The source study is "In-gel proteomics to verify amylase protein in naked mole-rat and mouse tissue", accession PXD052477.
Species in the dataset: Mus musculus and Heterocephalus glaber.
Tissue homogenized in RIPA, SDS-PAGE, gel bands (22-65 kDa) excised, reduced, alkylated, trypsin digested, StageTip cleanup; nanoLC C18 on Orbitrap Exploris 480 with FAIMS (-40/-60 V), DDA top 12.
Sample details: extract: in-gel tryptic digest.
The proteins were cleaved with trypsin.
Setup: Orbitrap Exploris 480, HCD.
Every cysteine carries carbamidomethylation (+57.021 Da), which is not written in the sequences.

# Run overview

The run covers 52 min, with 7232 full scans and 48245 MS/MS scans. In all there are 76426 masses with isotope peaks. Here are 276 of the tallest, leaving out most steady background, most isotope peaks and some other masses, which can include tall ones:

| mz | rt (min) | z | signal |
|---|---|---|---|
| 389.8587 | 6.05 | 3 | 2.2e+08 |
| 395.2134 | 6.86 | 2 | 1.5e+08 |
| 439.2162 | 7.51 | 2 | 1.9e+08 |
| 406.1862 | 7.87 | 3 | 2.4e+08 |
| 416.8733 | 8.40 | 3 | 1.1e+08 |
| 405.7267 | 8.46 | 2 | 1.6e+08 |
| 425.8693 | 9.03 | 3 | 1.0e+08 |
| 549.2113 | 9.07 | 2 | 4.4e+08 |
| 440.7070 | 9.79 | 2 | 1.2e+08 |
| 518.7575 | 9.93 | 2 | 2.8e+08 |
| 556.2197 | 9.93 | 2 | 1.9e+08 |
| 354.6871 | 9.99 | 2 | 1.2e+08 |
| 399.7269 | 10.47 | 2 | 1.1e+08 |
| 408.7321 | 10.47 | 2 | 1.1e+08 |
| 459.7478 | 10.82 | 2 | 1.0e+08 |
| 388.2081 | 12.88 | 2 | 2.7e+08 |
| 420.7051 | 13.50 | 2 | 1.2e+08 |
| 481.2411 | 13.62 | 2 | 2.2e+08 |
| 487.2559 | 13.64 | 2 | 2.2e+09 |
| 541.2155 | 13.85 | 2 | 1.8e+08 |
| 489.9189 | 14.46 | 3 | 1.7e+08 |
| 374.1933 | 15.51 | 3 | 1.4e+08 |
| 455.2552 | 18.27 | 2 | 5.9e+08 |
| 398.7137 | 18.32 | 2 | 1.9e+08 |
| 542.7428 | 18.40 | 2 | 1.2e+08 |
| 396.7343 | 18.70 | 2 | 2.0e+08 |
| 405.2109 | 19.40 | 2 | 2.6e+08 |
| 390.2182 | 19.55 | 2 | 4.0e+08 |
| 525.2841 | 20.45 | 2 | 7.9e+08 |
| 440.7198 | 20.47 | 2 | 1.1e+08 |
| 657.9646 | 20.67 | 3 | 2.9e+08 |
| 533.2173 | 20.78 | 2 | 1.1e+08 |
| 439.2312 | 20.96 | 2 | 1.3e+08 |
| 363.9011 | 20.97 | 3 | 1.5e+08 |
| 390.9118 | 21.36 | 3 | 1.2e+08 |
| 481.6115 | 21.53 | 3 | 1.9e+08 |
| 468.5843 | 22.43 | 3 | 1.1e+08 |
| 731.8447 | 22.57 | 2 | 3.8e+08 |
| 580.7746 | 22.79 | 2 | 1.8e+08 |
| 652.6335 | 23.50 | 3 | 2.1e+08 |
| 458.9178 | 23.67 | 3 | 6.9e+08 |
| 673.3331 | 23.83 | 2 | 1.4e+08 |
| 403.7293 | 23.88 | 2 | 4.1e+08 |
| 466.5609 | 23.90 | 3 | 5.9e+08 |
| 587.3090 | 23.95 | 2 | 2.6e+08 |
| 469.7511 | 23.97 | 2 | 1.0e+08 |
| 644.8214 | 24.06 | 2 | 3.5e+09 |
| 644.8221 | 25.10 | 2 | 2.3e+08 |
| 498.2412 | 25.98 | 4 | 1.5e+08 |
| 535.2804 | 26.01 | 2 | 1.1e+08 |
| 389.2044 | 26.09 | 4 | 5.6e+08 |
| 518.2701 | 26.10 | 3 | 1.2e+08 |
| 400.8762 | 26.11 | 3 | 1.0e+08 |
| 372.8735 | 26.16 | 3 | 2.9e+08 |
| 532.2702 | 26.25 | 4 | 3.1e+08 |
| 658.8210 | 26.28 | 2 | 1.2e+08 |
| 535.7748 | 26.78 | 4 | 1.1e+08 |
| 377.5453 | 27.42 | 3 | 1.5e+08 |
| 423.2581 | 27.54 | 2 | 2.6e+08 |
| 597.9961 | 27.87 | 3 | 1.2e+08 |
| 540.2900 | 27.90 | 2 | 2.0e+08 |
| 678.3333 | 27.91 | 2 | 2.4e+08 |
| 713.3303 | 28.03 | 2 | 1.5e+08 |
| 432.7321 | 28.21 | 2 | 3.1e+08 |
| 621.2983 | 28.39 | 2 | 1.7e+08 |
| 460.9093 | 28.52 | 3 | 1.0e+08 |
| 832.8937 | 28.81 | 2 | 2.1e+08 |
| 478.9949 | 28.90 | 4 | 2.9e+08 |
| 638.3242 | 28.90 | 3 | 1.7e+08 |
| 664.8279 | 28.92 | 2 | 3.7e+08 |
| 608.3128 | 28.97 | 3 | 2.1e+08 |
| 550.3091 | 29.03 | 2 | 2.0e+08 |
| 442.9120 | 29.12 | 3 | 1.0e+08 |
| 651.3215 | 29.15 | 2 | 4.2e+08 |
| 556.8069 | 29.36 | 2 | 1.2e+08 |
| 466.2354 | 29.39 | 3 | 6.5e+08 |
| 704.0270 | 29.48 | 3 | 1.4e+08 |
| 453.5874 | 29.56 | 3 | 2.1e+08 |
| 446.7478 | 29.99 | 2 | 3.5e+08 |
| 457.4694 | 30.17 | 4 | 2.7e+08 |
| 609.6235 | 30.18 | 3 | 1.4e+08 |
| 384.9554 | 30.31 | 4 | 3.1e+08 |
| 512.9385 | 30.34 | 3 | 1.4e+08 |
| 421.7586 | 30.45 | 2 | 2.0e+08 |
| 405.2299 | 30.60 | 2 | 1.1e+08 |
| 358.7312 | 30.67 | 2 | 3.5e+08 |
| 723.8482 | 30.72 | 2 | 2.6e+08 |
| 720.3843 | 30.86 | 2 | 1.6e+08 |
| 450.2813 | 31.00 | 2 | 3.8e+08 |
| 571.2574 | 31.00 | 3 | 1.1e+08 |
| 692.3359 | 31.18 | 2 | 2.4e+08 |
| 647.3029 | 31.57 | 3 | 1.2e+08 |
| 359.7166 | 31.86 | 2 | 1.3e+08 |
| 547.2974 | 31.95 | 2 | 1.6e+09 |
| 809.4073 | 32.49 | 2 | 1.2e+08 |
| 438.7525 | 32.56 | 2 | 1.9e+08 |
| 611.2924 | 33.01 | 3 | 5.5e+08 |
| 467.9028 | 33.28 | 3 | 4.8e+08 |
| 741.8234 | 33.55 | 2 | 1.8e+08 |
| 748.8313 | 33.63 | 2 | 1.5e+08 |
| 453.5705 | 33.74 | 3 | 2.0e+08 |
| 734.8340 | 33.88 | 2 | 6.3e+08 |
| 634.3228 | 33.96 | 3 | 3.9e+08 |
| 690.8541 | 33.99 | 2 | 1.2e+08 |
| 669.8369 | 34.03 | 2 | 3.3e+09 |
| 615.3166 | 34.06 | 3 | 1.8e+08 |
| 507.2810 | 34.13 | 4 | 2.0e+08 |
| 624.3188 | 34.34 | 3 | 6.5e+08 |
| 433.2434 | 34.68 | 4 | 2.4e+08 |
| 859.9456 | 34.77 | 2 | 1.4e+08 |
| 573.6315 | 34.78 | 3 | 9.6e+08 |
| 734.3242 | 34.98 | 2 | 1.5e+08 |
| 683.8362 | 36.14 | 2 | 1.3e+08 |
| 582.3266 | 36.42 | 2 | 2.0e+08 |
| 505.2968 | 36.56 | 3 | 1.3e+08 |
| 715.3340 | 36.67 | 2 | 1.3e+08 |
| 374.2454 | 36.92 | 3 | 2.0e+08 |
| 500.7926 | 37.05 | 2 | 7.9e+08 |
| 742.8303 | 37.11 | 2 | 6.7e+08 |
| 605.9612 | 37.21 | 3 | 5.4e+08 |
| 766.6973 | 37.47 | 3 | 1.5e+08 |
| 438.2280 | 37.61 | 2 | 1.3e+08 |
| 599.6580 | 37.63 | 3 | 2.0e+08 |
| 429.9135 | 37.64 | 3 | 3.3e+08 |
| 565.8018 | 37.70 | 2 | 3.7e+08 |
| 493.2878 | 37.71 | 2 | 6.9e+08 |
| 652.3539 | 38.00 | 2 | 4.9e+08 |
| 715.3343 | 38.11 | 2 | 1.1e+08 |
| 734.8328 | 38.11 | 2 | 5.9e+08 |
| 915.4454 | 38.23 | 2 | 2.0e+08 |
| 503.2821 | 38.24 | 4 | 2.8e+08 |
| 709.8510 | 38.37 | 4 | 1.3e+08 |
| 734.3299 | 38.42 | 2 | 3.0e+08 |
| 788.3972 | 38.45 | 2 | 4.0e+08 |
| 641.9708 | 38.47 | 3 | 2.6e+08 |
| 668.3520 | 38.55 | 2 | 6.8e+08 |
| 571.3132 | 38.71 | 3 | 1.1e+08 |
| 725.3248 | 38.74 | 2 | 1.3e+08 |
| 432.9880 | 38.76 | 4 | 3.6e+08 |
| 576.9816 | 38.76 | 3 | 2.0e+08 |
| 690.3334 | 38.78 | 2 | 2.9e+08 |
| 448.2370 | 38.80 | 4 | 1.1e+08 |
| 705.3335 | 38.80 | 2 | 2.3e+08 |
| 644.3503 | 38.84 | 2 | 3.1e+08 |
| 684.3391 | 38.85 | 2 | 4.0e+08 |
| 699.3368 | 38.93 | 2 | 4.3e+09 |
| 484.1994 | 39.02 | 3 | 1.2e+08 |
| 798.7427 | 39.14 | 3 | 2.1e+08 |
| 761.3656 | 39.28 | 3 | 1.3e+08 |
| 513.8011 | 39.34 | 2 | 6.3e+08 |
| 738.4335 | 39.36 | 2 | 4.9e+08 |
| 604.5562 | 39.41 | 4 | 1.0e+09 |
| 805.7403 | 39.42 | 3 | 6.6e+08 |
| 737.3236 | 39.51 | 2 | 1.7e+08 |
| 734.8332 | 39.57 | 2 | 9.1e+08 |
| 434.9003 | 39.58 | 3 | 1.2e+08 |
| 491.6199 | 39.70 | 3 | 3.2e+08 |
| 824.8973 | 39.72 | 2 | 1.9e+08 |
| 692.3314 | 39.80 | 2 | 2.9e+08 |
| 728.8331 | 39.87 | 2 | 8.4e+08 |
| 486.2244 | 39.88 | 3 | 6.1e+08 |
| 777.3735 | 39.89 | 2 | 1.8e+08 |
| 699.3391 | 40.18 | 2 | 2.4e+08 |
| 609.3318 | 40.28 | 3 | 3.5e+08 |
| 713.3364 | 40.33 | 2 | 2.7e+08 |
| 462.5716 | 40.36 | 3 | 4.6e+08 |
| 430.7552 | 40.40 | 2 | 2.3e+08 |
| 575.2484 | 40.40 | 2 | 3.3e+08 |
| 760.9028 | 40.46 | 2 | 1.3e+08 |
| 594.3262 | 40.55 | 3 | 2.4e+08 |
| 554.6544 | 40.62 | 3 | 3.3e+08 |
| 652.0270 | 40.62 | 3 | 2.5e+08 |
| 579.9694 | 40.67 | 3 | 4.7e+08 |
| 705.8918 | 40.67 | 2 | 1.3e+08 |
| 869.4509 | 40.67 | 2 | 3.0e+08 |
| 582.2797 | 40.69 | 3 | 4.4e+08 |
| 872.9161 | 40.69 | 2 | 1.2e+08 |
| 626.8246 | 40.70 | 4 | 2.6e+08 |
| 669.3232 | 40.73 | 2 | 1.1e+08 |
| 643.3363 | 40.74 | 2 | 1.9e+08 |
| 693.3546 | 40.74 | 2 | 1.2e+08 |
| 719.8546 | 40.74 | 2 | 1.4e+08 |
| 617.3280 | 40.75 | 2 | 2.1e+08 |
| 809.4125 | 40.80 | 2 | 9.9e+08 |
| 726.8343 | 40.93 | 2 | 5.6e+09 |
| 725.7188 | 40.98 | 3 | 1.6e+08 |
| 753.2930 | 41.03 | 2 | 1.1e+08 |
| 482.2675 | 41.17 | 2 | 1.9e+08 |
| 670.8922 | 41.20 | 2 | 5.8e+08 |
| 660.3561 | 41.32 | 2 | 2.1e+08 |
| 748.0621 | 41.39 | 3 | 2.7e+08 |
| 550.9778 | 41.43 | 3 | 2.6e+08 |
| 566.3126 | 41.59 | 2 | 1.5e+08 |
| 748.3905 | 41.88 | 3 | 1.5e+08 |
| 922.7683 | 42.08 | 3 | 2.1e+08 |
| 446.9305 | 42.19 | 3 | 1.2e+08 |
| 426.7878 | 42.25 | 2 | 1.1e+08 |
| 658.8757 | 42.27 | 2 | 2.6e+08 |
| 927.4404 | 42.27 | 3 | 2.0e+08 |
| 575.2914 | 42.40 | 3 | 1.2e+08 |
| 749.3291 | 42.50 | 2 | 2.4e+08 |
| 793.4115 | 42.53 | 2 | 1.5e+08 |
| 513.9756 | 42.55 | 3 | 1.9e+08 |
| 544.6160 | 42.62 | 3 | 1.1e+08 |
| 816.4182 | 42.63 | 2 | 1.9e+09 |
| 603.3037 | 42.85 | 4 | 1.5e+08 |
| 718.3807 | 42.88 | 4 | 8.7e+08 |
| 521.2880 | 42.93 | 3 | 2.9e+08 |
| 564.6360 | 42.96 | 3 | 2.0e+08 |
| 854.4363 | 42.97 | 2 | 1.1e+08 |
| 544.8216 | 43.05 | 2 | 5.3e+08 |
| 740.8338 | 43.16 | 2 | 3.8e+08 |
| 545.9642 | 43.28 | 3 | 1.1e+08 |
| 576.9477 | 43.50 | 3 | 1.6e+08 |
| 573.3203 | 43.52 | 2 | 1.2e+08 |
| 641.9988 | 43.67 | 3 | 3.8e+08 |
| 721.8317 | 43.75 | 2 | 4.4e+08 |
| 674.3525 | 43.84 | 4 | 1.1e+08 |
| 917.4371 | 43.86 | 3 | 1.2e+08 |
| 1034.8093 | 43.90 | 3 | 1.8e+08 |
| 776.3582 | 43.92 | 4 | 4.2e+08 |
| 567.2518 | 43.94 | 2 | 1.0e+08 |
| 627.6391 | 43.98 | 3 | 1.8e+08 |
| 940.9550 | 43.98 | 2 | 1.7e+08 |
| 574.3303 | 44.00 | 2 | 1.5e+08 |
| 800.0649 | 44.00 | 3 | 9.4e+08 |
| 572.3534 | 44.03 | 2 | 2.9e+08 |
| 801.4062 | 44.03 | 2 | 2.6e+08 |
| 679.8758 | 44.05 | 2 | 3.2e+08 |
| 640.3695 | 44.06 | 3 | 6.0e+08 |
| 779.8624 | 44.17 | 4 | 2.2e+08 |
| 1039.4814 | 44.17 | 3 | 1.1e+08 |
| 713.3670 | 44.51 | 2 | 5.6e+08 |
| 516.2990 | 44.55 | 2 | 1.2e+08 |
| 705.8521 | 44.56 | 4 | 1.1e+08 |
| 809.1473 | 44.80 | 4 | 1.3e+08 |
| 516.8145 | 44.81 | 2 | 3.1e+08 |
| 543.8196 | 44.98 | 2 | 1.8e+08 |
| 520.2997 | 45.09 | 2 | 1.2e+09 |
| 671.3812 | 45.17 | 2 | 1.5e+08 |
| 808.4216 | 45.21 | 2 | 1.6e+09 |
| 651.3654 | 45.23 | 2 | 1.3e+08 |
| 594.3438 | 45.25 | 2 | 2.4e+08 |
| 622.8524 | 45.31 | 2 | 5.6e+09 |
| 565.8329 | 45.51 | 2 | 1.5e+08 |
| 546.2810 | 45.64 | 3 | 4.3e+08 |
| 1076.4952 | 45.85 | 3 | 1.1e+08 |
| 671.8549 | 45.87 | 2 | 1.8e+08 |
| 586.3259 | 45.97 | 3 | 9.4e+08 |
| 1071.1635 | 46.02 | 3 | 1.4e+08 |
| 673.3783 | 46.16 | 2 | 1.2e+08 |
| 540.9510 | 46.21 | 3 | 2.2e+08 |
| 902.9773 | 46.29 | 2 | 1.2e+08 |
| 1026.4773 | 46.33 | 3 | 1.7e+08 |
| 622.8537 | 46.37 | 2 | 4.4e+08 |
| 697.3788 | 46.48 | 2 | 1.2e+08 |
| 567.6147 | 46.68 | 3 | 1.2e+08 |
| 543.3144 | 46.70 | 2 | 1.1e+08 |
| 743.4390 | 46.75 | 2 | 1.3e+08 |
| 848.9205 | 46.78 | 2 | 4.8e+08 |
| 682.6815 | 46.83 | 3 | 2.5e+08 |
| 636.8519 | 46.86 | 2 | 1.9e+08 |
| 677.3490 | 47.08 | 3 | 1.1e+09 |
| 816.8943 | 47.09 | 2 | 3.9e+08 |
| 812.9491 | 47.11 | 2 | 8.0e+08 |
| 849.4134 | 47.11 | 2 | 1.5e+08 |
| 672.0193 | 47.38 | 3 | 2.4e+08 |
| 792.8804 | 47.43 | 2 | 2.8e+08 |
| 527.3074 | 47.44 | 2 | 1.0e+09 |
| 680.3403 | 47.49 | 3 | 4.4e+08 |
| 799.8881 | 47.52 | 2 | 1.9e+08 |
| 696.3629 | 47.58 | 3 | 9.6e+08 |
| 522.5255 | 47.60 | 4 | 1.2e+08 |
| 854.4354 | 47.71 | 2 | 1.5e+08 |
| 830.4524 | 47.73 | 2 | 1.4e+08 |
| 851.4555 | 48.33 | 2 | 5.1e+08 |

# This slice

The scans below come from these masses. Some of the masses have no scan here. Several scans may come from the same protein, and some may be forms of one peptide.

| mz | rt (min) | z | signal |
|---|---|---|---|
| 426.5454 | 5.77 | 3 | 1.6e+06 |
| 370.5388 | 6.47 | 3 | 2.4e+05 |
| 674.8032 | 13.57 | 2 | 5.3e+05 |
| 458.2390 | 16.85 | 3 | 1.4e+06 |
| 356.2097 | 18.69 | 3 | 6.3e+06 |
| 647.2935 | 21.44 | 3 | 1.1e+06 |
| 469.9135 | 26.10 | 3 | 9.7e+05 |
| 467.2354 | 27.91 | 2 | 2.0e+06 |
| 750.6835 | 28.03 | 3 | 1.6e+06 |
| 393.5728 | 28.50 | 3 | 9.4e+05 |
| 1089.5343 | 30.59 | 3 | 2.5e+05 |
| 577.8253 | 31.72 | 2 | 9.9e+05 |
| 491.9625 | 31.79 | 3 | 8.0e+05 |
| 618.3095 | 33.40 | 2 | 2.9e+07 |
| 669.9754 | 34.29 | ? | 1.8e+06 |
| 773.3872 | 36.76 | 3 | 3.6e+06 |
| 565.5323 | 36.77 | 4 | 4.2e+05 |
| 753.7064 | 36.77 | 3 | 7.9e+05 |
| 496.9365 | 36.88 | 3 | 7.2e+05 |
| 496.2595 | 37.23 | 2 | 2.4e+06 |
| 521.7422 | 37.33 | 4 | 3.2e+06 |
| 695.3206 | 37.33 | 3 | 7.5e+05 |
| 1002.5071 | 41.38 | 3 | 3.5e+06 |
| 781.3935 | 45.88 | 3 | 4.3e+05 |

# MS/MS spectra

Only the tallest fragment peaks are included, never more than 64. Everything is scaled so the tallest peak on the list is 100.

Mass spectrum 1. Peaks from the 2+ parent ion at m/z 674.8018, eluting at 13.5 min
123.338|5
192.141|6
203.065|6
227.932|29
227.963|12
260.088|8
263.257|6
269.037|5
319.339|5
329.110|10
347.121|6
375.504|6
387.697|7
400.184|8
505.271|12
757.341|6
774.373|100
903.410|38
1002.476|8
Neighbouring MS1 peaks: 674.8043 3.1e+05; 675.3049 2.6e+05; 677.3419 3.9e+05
Interpretation: SGDSVEPGDQTTR
Certainty: strong
Next best: none
Protein: Torsin-1A-interacting protein 1 (TOR1AIP1, A0A0P6IZ59, Heterocephalus glaber)
Explained peaks: 203.07 -> DS internal; 260.09 -> b3; 329.11 -> b4-H2O; 347.12 -> b4; 387.70 -> y7++; 505.27 -> y4; 757.34 -> y7-NH3; 774.37 -> y7; 903.41 -> y8; 1002.48 -> y9

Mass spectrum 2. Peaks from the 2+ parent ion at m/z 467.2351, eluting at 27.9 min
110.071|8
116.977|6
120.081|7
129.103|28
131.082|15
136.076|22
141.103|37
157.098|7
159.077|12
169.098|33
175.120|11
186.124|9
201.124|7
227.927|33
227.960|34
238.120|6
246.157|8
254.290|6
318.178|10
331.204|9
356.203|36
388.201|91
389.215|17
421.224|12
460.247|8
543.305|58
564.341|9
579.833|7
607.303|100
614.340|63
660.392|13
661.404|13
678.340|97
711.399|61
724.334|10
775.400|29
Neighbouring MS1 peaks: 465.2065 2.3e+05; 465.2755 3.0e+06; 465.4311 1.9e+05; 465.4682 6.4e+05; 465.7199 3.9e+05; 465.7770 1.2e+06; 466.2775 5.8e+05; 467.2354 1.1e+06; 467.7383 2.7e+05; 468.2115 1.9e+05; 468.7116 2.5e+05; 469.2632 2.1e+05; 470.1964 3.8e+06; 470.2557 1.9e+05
Interpretation: ASPAWM(ox)VR
Certainty: strong
Next best: none
Protein: Microtubule-associated protein 6 isoform X1 (Map6, A0AAX6PZI3, Heterocephalus glaber)
Explained peaks: 131.08 -> a2; 141.10 -> PA-CO internal; 159.08 -> b2; 169.10 -> PA internal; 175.12 -> y1; 238.12 -> b3-H2O; 356.20 -> y6-CH4SO++; 388.20 -> y6++; 421.22 -> y3; 543.31 -> y4-CH4SO; 607.30 -> y4; 614.34 -> y5-CH4SO; 678.34 -> y5; 711.40 -> y6-CH4SO; 775.40 -> y6

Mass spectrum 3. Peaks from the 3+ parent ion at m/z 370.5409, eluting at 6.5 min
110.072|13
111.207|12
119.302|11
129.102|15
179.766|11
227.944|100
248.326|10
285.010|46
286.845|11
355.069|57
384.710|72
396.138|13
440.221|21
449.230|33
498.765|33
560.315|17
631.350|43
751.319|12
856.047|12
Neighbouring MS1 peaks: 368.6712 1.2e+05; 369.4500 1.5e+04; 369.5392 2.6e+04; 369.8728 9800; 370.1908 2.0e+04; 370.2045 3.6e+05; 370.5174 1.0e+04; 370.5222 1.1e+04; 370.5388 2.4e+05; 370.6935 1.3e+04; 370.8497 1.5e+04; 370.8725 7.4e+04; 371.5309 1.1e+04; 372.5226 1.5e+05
Interpretation: IVEHAEKQR
Certainty: very strong
Next best: none
Protein: Elongation factor-like GTPase 1 (Efl1, Q8C0D5, Mus musculus)
Explained peaks: 110.07 -> immonium H; 384.71 -> y6++; 440.22 -> y7-H2O++; 449.23 -> y7++; 498.77 -> y8++; 560.32 -> y4; 631.35 -> y5

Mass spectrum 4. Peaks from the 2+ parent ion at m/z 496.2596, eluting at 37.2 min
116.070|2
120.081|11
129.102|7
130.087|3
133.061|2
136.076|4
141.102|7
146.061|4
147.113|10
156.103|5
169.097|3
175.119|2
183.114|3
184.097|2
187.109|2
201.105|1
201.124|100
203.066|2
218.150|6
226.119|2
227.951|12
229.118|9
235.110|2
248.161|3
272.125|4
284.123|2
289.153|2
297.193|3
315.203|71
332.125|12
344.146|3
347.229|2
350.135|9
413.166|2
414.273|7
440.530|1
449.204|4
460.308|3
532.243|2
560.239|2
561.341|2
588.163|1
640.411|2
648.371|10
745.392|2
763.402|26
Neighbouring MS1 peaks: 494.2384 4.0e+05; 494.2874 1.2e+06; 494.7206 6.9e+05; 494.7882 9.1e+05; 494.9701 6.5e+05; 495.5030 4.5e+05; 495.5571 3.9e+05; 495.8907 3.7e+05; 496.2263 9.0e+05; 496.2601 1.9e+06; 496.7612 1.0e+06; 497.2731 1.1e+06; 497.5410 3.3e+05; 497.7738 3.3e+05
Interpretation: DIDSFVPAK
Certainty: very strong
Next best: none
Protein: Acetyltransferase component of pyruvate dehydrogenase complex (DLAT, G5CAZ8, Heterocephalus glaber)
Explained peaks: 120.08 -> immonium F; 129.10 -> y1-H2O; 130.09 -> y1-NH3; 141.10 -> PA-CO internal; 147.11 -> y1; 169.10 -> PA internal; 201.12 -> a2; 203.07 -> DS internal; 218.15 -> y2; 229.12 -> b2; 297.19 -> y3-H2O; 315.20 -> y3; 332.13 -> DSF-H2O internal; 344.15 -> b3; 350.14 -> DSF internal; 413.17 -> b4-H2O; 414.27 -> y4; 449.20 -> DSFV internal; 560.24 -> b5-H2O; 561.34 -> y5; 648.37 -> y6; 745.39 -> y7-H2O; 763.40 -> y7

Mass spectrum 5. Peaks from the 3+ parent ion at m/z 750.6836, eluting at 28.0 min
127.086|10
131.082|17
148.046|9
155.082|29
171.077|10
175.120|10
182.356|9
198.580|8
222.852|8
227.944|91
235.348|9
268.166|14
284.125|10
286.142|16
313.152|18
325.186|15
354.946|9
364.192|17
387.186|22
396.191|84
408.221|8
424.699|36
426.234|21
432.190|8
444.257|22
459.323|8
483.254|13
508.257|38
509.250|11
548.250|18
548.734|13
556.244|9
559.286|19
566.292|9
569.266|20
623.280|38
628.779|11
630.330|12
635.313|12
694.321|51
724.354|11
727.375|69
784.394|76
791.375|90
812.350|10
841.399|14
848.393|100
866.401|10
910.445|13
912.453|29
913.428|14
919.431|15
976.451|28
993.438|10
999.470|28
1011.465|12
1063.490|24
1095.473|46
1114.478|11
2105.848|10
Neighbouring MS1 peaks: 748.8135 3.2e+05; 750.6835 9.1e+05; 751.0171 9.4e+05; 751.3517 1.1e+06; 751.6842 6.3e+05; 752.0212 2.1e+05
Interpretation: SAPGLGPGSSSTSTSGAGPADSVM(ox)R
Certainty: very strong
Next best: none
Protein: Microtubule-associated protein 6 isoform X1 (Map6, A0AAX6PZI3, Heterocephalus glaber)
Explained peaks: 127.09 -> PG-CO internal; 131.08 -> a2; 155.08 -> PG internal; 175.12 -> y1; 268.17 -> PGL internal; 284.13 -> PAD internal; 313.15 -> b4; 325.19 -> PGLG internal; 364.19 -> y7-CH4SO++; 387.19 -> y7-H2O++; 396.19 -> y7++; 408.22 -> b5-H2O; 424.70 -> y8++; 426.23 -> b5; 444.26 -> y4-CH4SO; 483.25 -> b6; 508.26 -> y4; 559.29 -> y5-CH4SO; 623.28 -> y5; 694.32 -> y6; 724.35 -> b9; 727.38 -> y7-CH4SO; 784.39 -> y8-CH4SO; 791.38 -> y7; 848.39 -> y8; 912.45 -> y10-CH4SO; 919.43 -> y9; 976.45 -> y10; 999.47 -> b12; 1063.49 -> y11

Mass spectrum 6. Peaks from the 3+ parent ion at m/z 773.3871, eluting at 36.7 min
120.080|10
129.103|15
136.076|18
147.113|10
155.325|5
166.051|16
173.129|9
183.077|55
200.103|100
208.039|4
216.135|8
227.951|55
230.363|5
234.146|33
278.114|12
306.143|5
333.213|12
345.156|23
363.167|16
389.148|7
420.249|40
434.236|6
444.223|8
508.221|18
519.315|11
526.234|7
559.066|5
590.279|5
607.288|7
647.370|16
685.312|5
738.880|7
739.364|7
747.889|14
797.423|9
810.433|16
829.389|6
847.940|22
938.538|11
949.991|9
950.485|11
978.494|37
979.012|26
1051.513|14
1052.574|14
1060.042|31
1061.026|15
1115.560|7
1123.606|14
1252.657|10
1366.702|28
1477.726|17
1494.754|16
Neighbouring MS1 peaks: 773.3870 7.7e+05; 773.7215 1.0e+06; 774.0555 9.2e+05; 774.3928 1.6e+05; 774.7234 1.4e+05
Interpretation: AQYGGFTVQNEANKYQVSVSK
Certainty: very strong
Next best: none
Protein: Fibrinogen beta chain (Fgb, G5BML3, Heterocephalus glaber)
Explained peaks: 120.08 -> immonium F; 129.10 -> y1-H2O; 136.08 -> immonium Y; 147.11 -> y1; 183.08 -> b2-NH3; 200.10 -> b2; 216.14 -> y2-H2O; 234.15 -> y2; 278.11 -> YGG internal; 306.14 -> GFT internal; 333.21 -> y3; 345.16 -> b3-H2O; 363.17 -> b3; 420.25 -> y4; 519.32 -> y5; 647.37 -> y6; 738.88 -> y13-H2O++; 739.36 -> y13-NH3++; 747.89 -> y13++; 797.42 -> y14++; 810.43 -> y7; 847.94 -> y15++; 938.54 -> y8; 949.99 -> y17++; 950.49 -> y17++ isotope; 978.49 -> y18++; 1051.51 -> y19-NH3++; 1052.57 -> y9; 1060.04 -> y19++; 1115.56 -> y20-NH3++; 1123.61 -> y10; 1252.66 -> y11; 1366.70 -> y12; 1477.73 -> y13-NH3; 1494.75 -> y13

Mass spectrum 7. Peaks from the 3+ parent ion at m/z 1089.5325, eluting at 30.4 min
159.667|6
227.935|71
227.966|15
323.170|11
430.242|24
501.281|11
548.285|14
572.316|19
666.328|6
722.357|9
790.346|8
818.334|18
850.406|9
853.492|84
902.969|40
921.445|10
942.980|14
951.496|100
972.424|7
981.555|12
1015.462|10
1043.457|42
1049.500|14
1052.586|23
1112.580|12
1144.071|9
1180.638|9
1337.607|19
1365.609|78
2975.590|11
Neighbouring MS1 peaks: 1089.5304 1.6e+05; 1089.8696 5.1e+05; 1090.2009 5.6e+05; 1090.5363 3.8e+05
Interpretation: YSEATEHPGAPPQPPPSSQQQAQPALAAPSAR
Certainty: strong
Next best: none
Protein: Microtubule-associated protein 6 isoform X1 (Map6, A0AAX6PZI3, Heterocephalus glaber)
Explained peaks: 323.17 -> PPQ internal; 430.24 -> y4; 501.28 -> y5; 548.29 -> PGAPPQ internal; 572.32 -> y6; 818.33 -> b7; 853.49 -> y9; 902.97 -> y18++; 942.98 -> y19-NH3++; 951.50 -> y19++; 981.56 -> y10; 1043.46 -> b10; 1052.59 -> y11; 1112.58 -> y22++; 1180.64 -> y12; 1337.61 -> a13; 1365.61 -> b13

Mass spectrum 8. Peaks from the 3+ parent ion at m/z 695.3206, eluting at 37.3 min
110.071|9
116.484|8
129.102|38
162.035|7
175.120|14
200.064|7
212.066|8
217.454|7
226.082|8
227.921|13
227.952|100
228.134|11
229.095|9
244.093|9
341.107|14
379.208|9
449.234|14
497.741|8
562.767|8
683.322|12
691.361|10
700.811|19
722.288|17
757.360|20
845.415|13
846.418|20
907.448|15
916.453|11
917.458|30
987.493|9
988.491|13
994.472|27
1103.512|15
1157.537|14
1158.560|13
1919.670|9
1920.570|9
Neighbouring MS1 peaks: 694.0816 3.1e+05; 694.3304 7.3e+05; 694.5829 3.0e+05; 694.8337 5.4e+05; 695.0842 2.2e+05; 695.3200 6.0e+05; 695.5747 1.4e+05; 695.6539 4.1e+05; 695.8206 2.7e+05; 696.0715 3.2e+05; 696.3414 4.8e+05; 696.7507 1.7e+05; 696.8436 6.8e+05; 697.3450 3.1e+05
Interpretation: NNENVINEYSSELEHHR
Certainty: very strong
Next best: none
Protein: Fibrinogen beta chain (Fgb, G5BML3, Heterocephalus glaber)
Explained peaks: 110.07 -> immonium H; 175.12 -> y1; 212.07 -> b2-NH3; 229.10 -> b2; 341.11 -> b3-NH3; 449.23 -> y3; 497.74 -> y8++; 691.36 -> y5; 700.81 -> y11++; 757.36 -> y12++; 907.45 -> y7; 994.47 -> y8; 1157.54 -> y9

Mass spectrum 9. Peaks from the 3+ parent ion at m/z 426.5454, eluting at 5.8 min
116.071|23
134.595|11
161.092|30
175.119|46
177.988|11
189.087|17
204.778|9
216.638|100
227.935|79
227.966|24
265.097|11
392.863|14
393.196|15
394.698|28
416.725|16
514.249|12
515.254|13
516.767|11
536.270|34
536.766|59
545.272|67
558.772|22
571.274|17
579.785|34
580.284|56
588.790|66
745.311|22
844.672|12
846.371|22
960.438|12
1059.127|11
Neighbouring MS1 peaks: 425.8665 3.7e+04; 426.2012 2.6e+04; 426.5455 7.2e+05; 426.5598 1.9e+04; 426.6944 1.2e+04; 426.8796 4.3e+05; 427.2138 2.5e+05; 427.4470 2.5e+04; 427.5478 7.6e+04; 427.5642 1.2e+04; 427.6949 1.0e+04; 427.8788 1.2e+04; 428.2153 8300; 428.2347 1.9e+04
Interpretation: TSGAEERDTRR
Certainty: strong
Next best: none
Protein: Microtubule-associated protein 6 isoform X1 (Map6, A0AAX6PZI3, Heterocephalus glaber)
Explained peaks: 161.09 -> a2; 175.12 -> y1; 189.09 -> b2; 216.64 -> y3++; 392.86 -> y10+++; 393.20 -> y10+++ isotope; 416.73 -> y6++; 516.77 -> y8++; 536.27 -> y9-H2O++; 536.77 -> y9-NH3++; 545.27 -> y9++; 579.79 -> y10-H2O++; 580.28 -> y10-NH3++; 588.79 -> y10++; 846.37 -> b8

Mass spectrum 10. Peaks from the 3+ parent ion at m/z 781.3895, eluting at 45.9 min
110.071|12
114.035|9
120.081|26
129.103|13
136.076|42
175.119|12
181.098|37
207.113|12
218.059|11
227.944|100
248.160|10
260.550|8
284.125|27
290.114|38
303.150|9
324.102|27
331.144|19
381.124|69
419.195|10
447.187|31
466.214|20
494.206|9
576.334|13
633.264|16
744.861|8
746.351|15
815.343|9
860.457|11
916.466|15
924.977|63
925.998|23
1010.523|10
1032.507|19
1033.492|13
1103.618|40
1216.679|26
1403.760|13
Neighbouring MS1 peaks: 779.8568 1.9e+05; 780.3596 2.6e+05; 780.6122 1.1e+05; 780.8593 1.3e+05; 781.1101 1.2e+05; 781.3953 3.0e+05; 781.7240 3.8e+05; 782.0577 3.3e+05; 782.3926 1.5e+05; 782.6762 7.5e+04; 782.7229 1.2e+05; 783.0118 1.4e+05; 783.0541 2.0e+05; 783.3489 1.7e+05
Interpretation: YCGLPGEYWLGNDKISQLTK
Certainty: strong
Next best: none
Protein: Fibrinogen beta chain (Fgb, G5BML3, Heterocephalus glaber)
Explained peaks: 129.10 -> y1-H2O; 136.08 -> immonium Y; 248.16 -> y2; 284.13 -> PGE internal; 324.10 -> b2; 331.14 -> CGL internal; 381.12 -> b3; 447.19 -> PGEY internal; 466.21 -> a4; 494.21 -> b4; 576.33 -> y5; 633.26 -> PGEYW internal; 746.35 -> PGEYWL internal; 916.47 -> y16-NH3++; 924.98 -> y16++; 1103.62 -> y10; 1216.68 -> y11

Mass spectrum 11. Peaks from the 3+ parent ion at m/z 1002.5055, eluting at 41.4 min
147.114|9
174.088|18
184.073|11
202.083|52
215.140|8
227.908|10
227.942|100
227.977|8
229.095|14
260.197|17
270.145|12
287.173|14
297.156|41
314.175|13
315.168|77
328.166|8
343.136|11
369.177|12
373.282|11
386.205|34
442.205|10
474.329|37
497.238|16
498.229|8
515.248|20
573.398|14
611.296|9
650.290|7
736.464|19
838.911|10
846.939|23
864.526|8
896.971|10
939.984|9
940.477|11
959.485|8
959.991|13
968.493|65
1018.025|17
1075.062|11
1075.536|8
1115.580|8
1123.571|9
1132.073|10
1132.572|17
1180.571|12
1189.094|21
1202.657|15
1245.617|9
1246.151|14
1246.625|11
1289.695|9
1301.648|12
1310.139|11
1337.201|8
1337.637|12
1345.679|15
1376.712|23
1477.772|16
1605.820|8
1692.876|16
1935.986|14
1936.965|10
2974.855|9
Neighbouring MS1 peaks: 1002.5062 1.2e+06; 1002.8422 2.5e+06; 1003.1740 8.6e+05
Interpretation: NSIAELNNNVGSVSQTSSSNHQYVTLLK with an M+1 precursor
Certainty: very strong
Next best: none
Protein: Fibrinogen beta chain (Fgb, G5BML3, Heterocephalus glaber)
Explained peaks: 147.11 -> y1; 174.09 -> a2; 184.07 -> b2-H2O; 202.08 -> b2; 215.14 -> TL internal; 229.10 -> NN internal; 260.20 -> y2; 287.17 -> a3; 297.16 -> b3-H2O; 314.18 -> IAE internal; 315.17 -> b3; 343.14 -> NNN internal; 369.18 -> b4-NH3; 373.28 -> y3; 386.21 -> b4; 442.21 -> NNNV internal; 474.33 -> y4; 497.24 -> b5-H2O; 498.23 -> b5-NH3; 515.25 -> b5; 573.40 -> y5; 611.30 -> b6-NH3; 736.46 -> y6; 846.94 -> y15++; 864.53 -> y7; 939.98 -> y17++; 940.48 -> y17++ isotope; 959.49 -> y18-H2O++; 959.99 -> y18-NH3++; 968.49 -> y18++; 1018.03 -> y19++; 1075.06 -> y20++; 1123.57 -> y21-NH3++; 1132.07 -> y21++; 1132.57 -> y21++ isotope; 1180.57 -> y22-NH3++; 1189.09 -> y22++; 1202.66 -> y10; 1289.70 -> y11; 1301.65 -> y24-NH3++; 1345.68 -> y25++; 1376.71 -> y12; 1477.77 -> y13; 1605.82 -> y14; 1692.88 -> y15; 1935.99 -> y18

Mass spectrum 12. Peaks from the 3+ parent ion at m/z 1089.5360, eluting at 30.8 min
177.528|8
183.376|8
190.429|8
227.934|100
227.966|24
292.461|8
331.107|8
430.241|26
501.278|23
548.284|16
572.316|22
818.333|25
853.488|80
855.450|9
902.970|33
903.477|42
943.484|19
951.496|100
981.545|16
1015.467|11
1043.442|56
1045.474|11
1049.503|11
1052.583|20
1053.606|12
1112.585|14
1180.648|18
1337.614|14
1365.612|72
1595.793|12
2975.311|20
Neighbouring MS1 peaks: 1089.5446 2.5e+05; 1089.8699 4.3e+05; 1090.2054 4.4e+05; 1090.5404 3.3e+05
The same precursor as scan 7 and at about the same time. Shared peaks include scan 7's y6, y9, y10, y11, y12, y18++, y19++ and y22++.
Interpretation: YSEATEHPGAPPQPPPSSQQQAQPALAAPSAR
Certainty: strong
Next best: none
Protein: Microtubule-associated protein 6 isoform X1 (Map6, A0AAX6PZI3, Heterocephalus glaber)
Explained peaks: 430.24 -> y4; 501.28 -> y5; 548.28 -> PGAPPQ internal; 572.32 -> y6; 818.33 -> b7; 853.49 -> y9; 902.97 -> y18++; 903.48 -> y18++ isotope; 951.50 -> y19++; 981.55 -> y10; 1043.44 -> b10; 1052.58 -> y11; 1112.59 -> y22++; 1180.65 -> y12; 1337.61 -> a13; 1365.61 -> b13

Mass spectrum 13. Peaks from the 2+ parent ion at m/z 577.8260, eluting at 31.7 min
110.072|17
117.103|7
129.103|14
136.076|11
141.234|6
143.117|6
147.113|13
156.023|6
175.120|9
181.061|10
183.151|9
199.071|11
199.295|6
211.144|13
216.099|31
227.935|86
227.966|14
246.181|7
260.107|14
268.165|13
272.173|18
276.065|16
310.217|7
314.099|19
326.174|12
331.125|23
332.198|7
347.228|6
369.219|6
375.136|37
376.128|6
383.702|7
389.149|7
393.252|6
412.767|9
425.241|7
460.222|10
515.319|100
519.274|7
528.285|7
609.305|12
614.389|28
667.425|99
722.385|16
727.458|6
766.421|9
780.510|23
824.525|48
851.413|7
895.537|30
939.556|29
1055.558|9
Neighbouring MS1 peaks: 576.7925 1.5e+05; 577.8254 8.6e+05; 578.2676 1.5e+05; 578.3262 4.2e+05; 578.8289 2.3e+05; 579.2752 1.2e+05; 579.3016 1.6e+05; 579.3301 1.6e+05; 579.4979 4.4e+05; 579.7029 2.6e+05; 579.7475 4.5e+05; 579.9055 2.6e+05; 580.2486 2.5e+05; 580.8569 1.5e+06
Interpretation: SQDPIVPAVTK
Certainty: very strong
Next best: none
Protein: Microtubule-associated protein 6 isoform X1 (Map6, A0AAX6PZI3, Heterocephalus glaber)
Explained peaks: 129.10 -> y1-H2O; 147.11 -> y1; 199.07 -> b2-NH3; 216.10 -> b2; 268.17 -> VPA internal; 314.10 -> b3-NH3; 326.17 -> DPI internal; 331.13 -> b3; 347.23 -> y3; 412.77 -> y8++; 425.24 -> DPIV internal; 515.32 -> y5; 614.39 -> y6; 824.53 -> y8; 939.56 -> y9

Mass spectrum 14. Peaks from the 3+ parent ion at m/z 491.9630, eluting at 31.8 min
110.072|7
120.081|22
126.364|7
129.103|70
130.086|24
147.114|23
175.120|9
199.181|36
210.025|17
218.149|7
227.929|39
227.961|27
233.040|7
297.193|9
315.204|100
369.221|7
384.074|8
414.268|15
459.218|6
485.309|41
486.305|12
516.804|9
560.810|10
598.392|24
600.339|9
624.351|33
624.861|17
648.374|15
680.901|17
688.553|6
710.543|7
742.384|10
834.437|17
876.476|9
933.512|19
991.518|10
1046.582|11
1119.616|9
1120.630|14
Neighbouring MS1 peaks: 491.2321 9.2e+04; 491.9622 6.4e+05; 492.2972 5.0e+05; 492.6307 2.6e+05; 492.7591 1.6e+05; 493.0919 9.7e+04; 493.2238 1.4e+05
Against scan 4, the neutral mass is about 482.36 Da heavier. Shared peaks include that scan's y1, y2, y3, y4 and y6.
Interpretation: IIKKDIDSFVPAK
Certainty: very strong
Next best: none
Protein: Acetyltransferase component of pyruvate dehydrogenase complex (DLAT, G5CAZ8, Heterocephalus glaber)
Explained peaks: 120.08 -> immonium F; 129.10 -> y1-H2O; 130.09 -> y1-NH3; 147.11 -> y1; 199.18 -> a2; 218.15 -> y2; 297.19 -> y3-H2O; 315.20 -> y3; 414.27 -> y4; 485.31 -> IKKD internal; 598.39 -> b5; 624.35 -> y11++; 648.37 -> y6; 680.90 -> y12++; 876.48 -> y8; 991.52 -> y9; 1119.62 -> y10

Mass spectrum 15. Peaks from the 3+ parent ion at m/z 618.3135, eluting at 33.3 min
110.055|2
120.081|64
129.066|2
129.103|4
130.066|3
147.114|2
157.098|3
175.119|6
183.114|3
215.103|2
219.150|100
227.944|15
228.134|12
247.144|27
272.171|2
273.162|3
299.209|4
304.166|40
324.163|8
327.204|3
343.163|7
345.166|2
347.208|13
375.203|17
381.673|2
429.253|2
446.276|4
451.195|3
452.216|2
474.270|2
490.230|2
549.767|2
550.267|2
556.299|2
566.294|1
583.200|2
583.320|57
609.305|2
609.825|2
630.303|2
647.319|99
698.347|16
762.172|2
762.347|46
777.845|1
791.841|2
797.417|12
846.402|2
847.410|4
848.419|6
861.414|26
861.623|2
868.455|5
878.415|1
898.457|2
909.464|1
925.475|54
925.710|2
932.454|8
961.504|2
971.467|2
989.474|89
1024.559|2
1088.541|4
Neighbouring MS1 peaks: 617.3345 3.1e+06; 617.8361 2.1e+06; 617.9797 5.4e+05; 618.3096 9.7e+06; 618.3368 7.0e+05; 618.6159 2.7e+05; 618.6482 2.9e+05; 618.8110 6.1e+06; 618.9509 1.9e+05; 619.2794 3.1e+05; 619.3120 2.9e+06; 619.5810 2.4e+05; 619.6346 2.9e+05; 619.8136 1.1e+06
Interpretation: unknown
Seems to contain ions of: FVGAVDPVM(ox)ER (2+), giving 175.12 -> y1; 247.14 -> b2; 304.17 -> b3; 375.20 -> b4; 451.20 -> y3; 474.27 -> b5; 550.27 -> y4; 647.32 -> y5; 762.35 -> y6; 861.41 -> y7; 932.45 -> b9; 989.47 -> y9; 1088.54 -> y10

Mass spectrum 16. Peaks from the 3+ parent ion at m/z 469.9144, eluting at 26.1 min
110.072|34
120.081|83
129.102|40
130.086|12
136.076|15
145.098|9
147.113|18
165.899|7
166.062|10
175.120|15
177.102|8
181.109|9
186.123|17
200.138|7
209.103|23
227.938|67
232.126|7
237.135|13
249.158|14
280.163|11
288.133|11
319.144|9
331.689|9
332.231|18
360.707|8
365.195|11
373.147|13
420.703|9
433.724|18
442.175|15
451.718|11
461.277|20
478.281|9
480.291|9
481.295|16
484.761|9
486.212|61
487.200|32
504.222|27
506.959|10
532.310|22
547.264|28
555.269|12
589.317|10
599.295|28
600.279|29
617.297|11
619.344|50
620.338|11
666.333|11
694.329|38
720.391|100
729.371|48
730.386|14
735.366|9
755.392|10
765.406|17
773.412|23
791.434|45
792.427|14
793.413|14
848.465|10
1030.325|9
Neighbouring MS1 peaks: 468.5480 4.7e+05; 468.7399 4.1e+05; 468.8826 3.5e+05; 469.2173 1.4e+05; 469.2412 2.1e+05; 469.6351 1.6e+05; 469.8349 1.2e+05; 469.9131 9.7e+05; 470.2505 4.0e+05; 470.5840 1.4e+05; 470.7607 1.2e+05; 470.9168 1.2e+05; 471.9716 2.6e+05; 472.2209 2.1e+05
Interpretation: QGFGNIATSAEGKK
Certainty: very strong
Next best: none
Protein: Fibrinogen beta chain (Fgb, G5BML3, Heterocephalus glaber)
Explained peaks: 120.08 -> immonium F; 129.10 -> y1-H2O; 130.09 -> y1-NH3; 147.11 -> y1; 186.12 -> GK internal; 319.14 -> FGN internal; 332.23 -> y3; 373.15 -> b4-NH3; 461.28 -> y4; 486.21 -> b5-H2O; 487.20 -> b5-NH3; 504.22 -> b5; 532.31 -> y5; 599.30 -> b6-H2O; 600.28 -> b6-NH3; 619.34 -> y6; 720.39 -> y7; 773.41 -> y8-H2O; 791.43 -> y8

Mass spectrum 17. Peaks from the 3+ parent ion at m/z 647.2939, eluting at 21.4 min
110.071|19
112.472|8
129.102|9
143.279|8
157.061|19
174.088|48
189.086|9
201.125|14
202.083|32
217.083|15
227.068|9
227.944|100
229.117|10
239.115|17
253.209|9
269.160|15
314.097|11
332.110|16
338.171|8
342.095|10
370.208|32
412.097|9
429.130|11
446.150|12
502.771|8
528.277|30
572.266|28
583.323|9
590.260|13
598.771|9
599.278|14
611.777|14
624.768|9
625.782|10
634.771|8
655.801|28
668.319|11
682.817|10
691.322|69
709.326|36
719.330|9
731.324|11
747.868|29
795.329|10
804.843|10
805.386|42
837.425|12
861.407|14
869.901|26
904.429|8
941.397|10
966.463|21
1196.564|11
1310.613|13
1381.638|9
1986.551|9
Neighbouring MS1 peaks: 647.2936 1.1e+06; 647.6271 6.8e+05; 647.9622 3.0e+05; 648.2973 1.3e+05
Interpretation: NSEDLANTEEKHSDTHL
Certainty: very strong
Next best: none
Protein: Phosphodiesterase (Pde1a, A0AAX6S292, Heterocephalus glaber)
Explained peaks: 110.07 -> immonium H; 174.09 -> a2; 189.09 -> SE-CO internal; 201.13 -> DL-CO internal; 202.08 -> b2; 217.08 -> SE internal; 229.12 -> DL internal; 239.12 -> TH internal; 269.16 -> y2; 314.10 -> b3-NH3; 332.11 -> SED internal; 370.21 -> y3; 429.13 -> b4-NH3; 446.15 -> b4; 572.27 -> y5; 590.26 -> y10-NH3++; 598.77 -> y10++; 655.80 -> y11++; 682.82 -> y12-NH3++; 691.32 -> y12++; 709.33 -> y6; 747.87 -> y13++; 805.39 -> y14++; 837.43 -> y7; 869.90 -> y15++; 966.46 -> y8; 1196.56 -> y10; 1310.61 -> y11; 1381.64 -> y12

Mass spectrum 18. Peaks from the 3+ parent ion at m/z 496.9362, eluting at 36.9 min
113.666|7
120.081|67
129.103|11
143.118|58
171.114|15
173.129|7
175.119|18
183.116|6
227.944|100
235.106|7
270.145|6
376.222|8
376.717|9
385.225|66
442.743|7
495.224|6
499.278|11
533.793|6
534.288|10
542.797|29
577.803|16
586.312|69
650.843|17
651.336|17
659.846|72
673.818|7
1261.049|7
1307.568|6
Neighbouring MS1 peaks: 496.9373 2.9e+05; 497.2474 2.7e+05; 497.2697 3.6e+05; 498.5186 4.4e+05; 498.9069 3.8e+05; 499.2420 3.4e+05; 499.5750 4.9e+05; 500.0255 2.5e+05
Interpretation: GLFSSLDHTSIRR
Certainty: very strong
Next best: none
Protein: Cytochrome c1, heme protein, mitochondrial (CYC1, A0A0P6JCE4, Heterocephalus glaber)
Explained peaks: 120.08 -> immonium F; 143.12 -> a2; 171.11 -> b2; 175.12 -> y1; 235.11 -> FS internal; 376.22 -> y6-H2O++; 385.23 -> y6++; 442.74 -> y7++; 499.28 -> y8++; 533.79 -> y9-H2O++; 534.29 -> y9-NH3++; 542.80 -> y9++; 577.80 -> y10-NH3++; 586.31 -> y10++; 650.84 -> y11-H2O++; 651.34 -> y11-NH3++; 659.85 -> y11++

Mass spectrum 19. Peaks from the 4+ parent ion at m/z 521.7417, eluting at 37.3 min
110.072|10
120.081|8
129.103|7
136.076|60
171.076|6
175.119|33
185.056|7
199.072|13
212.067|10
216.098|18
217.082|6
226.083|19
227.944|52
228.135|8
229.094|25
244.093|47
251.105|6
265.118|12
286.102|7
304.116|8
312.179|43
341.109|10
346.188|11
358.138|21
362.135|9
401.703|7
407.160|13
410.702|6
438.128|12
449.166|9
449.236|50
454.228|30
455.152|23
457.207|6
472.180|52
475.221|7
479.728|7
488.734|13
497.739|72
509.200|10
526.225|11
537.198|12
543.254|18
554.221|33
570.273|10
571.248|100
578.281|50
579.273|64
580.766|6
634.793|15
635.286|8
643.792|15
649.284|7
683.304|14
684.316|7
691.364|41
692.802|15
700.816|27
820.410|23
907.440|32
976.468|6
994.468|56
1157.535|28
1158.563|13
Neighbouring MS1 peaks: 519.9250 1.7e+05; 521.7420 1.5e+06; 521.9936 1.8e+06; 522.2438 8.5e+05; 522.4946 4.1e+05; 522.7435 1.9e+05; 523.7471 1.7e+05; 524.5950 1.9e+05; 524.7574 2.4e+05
Same neutral mass as scan 8, at another charge and at about the same time. The peaks in common include that scan's y1, y3, y5, y7, y8, y8++, y9 and y11++.
Interpretation: NNENVINEYSSELEHHR
Certainty: very strong
Next best: none
Protein: Fibrinogen beta chain (Fgb, G5BML3, Heterocephalus glaber)
Explained peaks: 110.07 -> immonium H; 136.08 -> immonium Y; 175.12 -> y1; 199.07 -> SE-H2O internal; 212.07 -> b2-NH3; 216.10 -> NE-CO internal; 217.08 -> SE internal; 226.08 -> NE-H2O internal; 228.14 -> IN internal; 229.09 -> b2; 244.09 -> NE internal; 251.11 -> YS internal; 286.10 -> SSE-H2O internal; 304.12 -> SSE internal; 312.18 -> y2; 341.11 -> b3-NH3; 346.19 -> y5++; 358.14 -> b3; 401.70 -> y6-H2O++; 407.16 -> NEY internal; 410.70 -> y6++; 449.24 -> y3; 454.23 -> y7++; 455.15 -> b4-NH3; 457.21 -> NENV internal; 472.18 -> b4; 488.73 -> y8-H2O++; 497.74 -> y8++; 543.25 -> a5; 554.22 -> b5-NH3; 570.27 -> y9-H2O++; 571.25 -> b5; 578.28 -> y4; 579.27 -> y9++; 634.79 -> y10-H2O++; 635.29 -> y10-NH3++; 643.79 -> y10++; 691.36 -> y5; 700.82 -> y11++; 820.41 -> y6; 907.44 -> y7; 976.47 -> y8-H2O; 994.47 -> y8; 1157.54 -> y9

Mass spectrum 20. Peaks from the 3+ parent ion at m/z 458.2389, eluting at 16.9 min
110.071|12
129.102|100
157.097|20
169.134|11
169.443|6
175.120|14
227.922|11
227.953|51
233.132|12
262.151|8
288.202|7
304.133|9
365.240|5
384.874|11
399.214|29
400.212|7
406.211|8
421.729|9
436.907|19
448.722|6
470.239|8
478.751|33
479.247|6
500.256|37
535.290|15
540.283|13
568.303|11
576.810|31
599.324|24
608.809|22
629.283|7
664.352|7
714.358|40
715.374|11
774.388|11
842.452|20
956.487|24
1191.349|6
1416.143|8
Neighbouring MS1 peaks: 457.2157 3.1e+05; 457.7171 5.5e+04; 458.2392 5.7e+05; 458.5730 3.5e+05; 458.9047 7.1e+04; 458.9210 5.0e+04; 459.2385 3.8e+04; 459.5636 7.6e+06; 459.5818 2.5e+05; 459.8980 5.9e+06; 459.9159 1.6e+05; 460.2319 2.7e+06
Interpretation: GVM(ox)INKDVTHSR
Certainty: very strong
Next best: none
Protein: T-complex protein 1 subunit gamma (CCT3, A0A0P6JN46, Heterocephalus glaber)
Explained peaks: 110.07 -> immonium H; 129.10 -> a2; 157.10 -> b2; 175.12 -> y1; 262.15 -> y2; 304.13 -> b3; 399.21 -> y3; 406.21 -> y10+++; 421.73 -> y7++; 436.91 -> precursor-CH4SO+++; 470.24 -> y8-NH3++; 478.75 -> y8++; 479.25 -> b9-NH3++; 500.26 -> y4; 535.29 -> y9++; 576.81 -> y10-CH4SO++; 599.32 -> y5; 608.81 -> y10++; 714.36 -> y6; 774.39 -> b7; 842.45 -> y7; 956.49 -> y8

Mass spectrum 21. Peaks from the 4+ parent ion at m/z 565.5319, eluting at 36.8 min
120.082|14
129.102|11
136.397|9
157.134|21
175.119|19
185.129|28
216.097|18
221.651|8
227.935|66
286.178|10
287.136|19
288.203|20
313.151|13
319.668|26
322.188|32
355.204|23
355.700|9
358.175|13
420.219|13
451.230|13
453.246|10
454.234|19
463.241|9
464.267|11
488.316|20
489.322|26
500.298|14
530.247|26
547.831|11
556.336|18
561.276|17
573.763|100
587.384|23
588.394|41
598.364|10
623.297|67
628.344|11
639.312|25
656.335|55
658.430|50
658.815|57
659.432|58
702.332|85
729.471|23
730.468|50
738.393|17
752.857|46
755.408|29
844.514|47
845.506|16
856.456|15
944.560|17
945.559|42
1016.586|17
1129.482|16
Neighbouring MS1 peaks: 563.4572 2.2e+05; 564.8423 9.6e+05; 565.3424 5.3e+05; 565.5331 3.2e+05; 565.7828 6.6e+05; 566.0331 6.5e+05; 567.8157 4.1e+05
Interpretation: QIREEVTSAVSSSYRN(deam)EFR
Certainty: strong
Next best: none
Protein: Microtubule-associated protein 6 isoform X1 (Map6, A0AAX6PZI3, Heterocephalus glaber)
Explained peaks: 120.08 -> immonium F; 175.12 -> y1; 319.67 -> b5-H2O++; 322.19 -> y2; 420.22 -> b7-NH3++; 451.23 -> y3; 463.24 -> b8-H2O++; 530.25 -> y8++; 561.28 -> precursor-NH3++++; 573.76 -> y9++; 623.30 -> y10++; 628.34 -> a5; 639.31 -> b5-NH3; 656.34 -> b5; 658.82 -> y11++; 702.33 -> y12++; 752.86 -> y13++; 755.41 -> b6; 856.46 -> b7; 1129.48 -> y9-NH3

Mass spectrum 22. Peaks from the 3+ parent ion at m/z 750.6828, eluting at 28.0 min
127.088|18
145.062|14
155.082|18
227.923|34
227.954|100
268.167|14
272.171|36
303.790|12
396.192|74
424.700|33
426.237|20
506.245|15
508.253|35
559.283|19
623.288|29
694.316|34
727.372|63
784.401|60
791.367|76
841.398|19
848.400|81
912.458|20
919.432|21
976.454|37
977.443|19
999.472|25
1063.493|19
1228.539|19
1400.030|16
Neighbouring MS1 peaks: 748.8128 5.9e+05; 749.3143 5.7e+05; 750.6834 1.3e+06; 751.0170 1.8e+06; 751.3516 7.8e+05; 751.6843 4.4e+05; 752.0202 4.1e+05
The same precursor as scan 5 and at about the same time. The peaks in common include that scan's y6, y7, y7++, y8, y8++, y9, y10 and y11.
Interpretation: SAPGLGPGSSSTSTSGAGPADSVM(ox)R
Certainty: strong
Next best: none
Protein: Microtubule-associated protein 6 isoform X1 (Map6, A0AAX6PZI3, Heterocephalus glaber)
Explained peaks: 127.09 -> PG-CO internal; 145.06 -> GS internal; 155.08 -> PG internal; 268.17 -> PGL internal; 396.19 -> y7++; 424.70 -> y8++; 426.24 -> b5; 508.25 -> y4; 559.28 -> y5-CH4SO; 623.29 -> y5; 694.32 -> y6; 727.37 -> y7-CH4SO; 784.40 -> y8-CH4SO; 791.37 -> y7; 848.40 -> y8; 912.46 -> y10-CH4SO; 919.43 -> y9; 976.45 -> y10; 999.47 -> b12; 1063.49 -> y11

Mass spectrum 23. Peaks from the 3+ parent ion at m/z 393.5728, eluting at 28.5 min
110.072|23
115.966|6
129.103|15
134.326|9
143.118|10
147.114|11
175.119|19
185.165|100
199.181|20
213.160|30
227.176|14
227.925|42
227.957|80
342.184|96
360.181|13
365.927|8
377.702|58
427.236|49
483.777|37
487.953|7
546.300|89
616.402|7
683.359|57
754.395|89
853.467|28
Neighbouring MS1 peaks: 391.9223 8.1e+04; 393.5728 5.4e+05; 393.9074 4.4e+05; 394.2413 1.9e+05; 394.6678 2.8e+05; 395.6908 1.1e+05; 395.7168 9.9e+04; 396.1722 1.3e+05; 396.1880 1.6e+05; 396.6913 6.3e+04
Interpretation: VLIVAHGNSLR
Certainty: very strong
Next best: none
Protein: Phosphoglycerate mutase (PGAM1, A0A0P6JG15, Heterocephalus glaber)
Explained peaks: 110.07 -> immonium H; 175.12 -> y1; 185.17 -> a2; 199.18 -> LI-CO internal; 213.16 -> b2; 227.18 -> LI internal; 342.18 -> y6++; 377.70 -> y7++; 427.24 -> y8++; 483.78 -> y9++; 546.30 -> y5; 683.36 -> y6; 754.40 -> y7; 853.47 -> y8

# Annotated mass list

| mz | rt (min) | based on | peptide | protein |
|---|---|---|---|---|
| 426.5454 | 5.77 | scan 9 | TSGAEERDTRR | Map6 |
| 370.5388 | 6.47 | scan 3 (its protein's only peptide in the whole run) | IVEHAEKQR | Efl1 (rests on one peptide) |
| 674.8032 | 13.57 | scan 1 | SGDSVEPGDQTTR | TOR1AIP1 |
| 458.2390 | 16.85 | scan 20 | GVM(ox)INKDVTHSR | CCT3 |
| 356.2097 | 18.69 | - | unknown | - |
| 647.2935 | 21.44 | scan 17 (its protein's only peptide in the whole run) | NSEDLANTEEKHSDTHL | Pde1a (rests on one peptide) |
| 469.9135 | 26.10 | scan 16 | QGFGNIATSAEGKK | Fgb |
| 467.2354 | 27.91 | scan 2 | ASPAWM(ox)VR | Map6 |
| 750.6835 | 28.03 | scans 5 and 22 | SAPGLGPGSSSTSTSGAGPADSVM(ox)R | Map6 |
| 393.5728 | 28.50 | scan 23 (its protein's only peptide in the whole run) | VLIVAHGNSLR | PGAM1 (rests on one peptide) |
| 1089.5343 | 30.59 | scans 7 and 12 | YSEATEHPGAPPQPPPSSQQQAQPALAAPSAR | Map6 |
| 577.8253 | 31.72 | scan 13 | SQDPIVPAVTK | Map6 |
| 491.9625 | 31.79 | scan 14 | IIKKDIDSFVPAK | DLAT |
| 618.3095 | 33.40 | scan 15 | unknown | - |
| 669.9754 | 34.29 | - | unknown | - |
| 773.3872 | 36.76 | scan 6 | AQYGGFTVQNEANKYQVSVSK | Fgb |
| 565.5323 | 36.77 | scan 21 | QIREEVTSAVSSSYRN(deam)EFR | Map6 |
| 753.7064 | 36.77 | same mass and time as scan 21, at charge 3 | QIREEVTSAVSSSYRN(deam)EFR | Map6 |
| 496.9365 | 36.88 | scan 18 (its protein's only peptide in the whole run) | GLFSSLDHTSIRR | CYC1 (rests on one peptide) |
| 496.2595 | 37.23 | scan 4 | DIDSFVPAK | DLAT |
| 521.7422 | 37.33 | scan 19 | NNENVINEYSSELEHHR | Fgb |
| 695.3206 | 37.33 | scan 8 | NNENVINEYSSELEHHR | Fgb |
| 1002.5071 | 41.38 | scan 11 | NSIAELNNNVGSVSQTSSSNHQYVTLLK with an M+1 precursor | Fgb |
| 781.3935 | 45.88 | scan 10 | YCGLPGEYWLGNDKISQLTK | Fgb |

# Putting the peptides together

- Scans 2, 5, 7, 9, 12, 13, 21 and 22: 6 peptides of Microtubule-associated protein 6 isoform X1 (Map6, A0AAX6PZI3, Heterocephalus glaber). These scans cover residues 33-64, 102-126, 233-243, 245-252, 331-349 and 714-724 of its 801 residues.
- Scans 4 and 14: 2 peptides of Acetyltransferase component of pyruvate dehydrogenase complex (DLAT, G5CAZ8, Heterocephalus glaber). These scans cover residues 392-404 of its 655 residues.
- Scans 6, 8, 10, 11, 16 and 19: 5 peptides of Fibrinogen beta chain (Fgb, G5BML3, Heterocephalus glaber). These scans cover residues 112-139, 151-167, 288-321 and 341-361 of its 478 residues.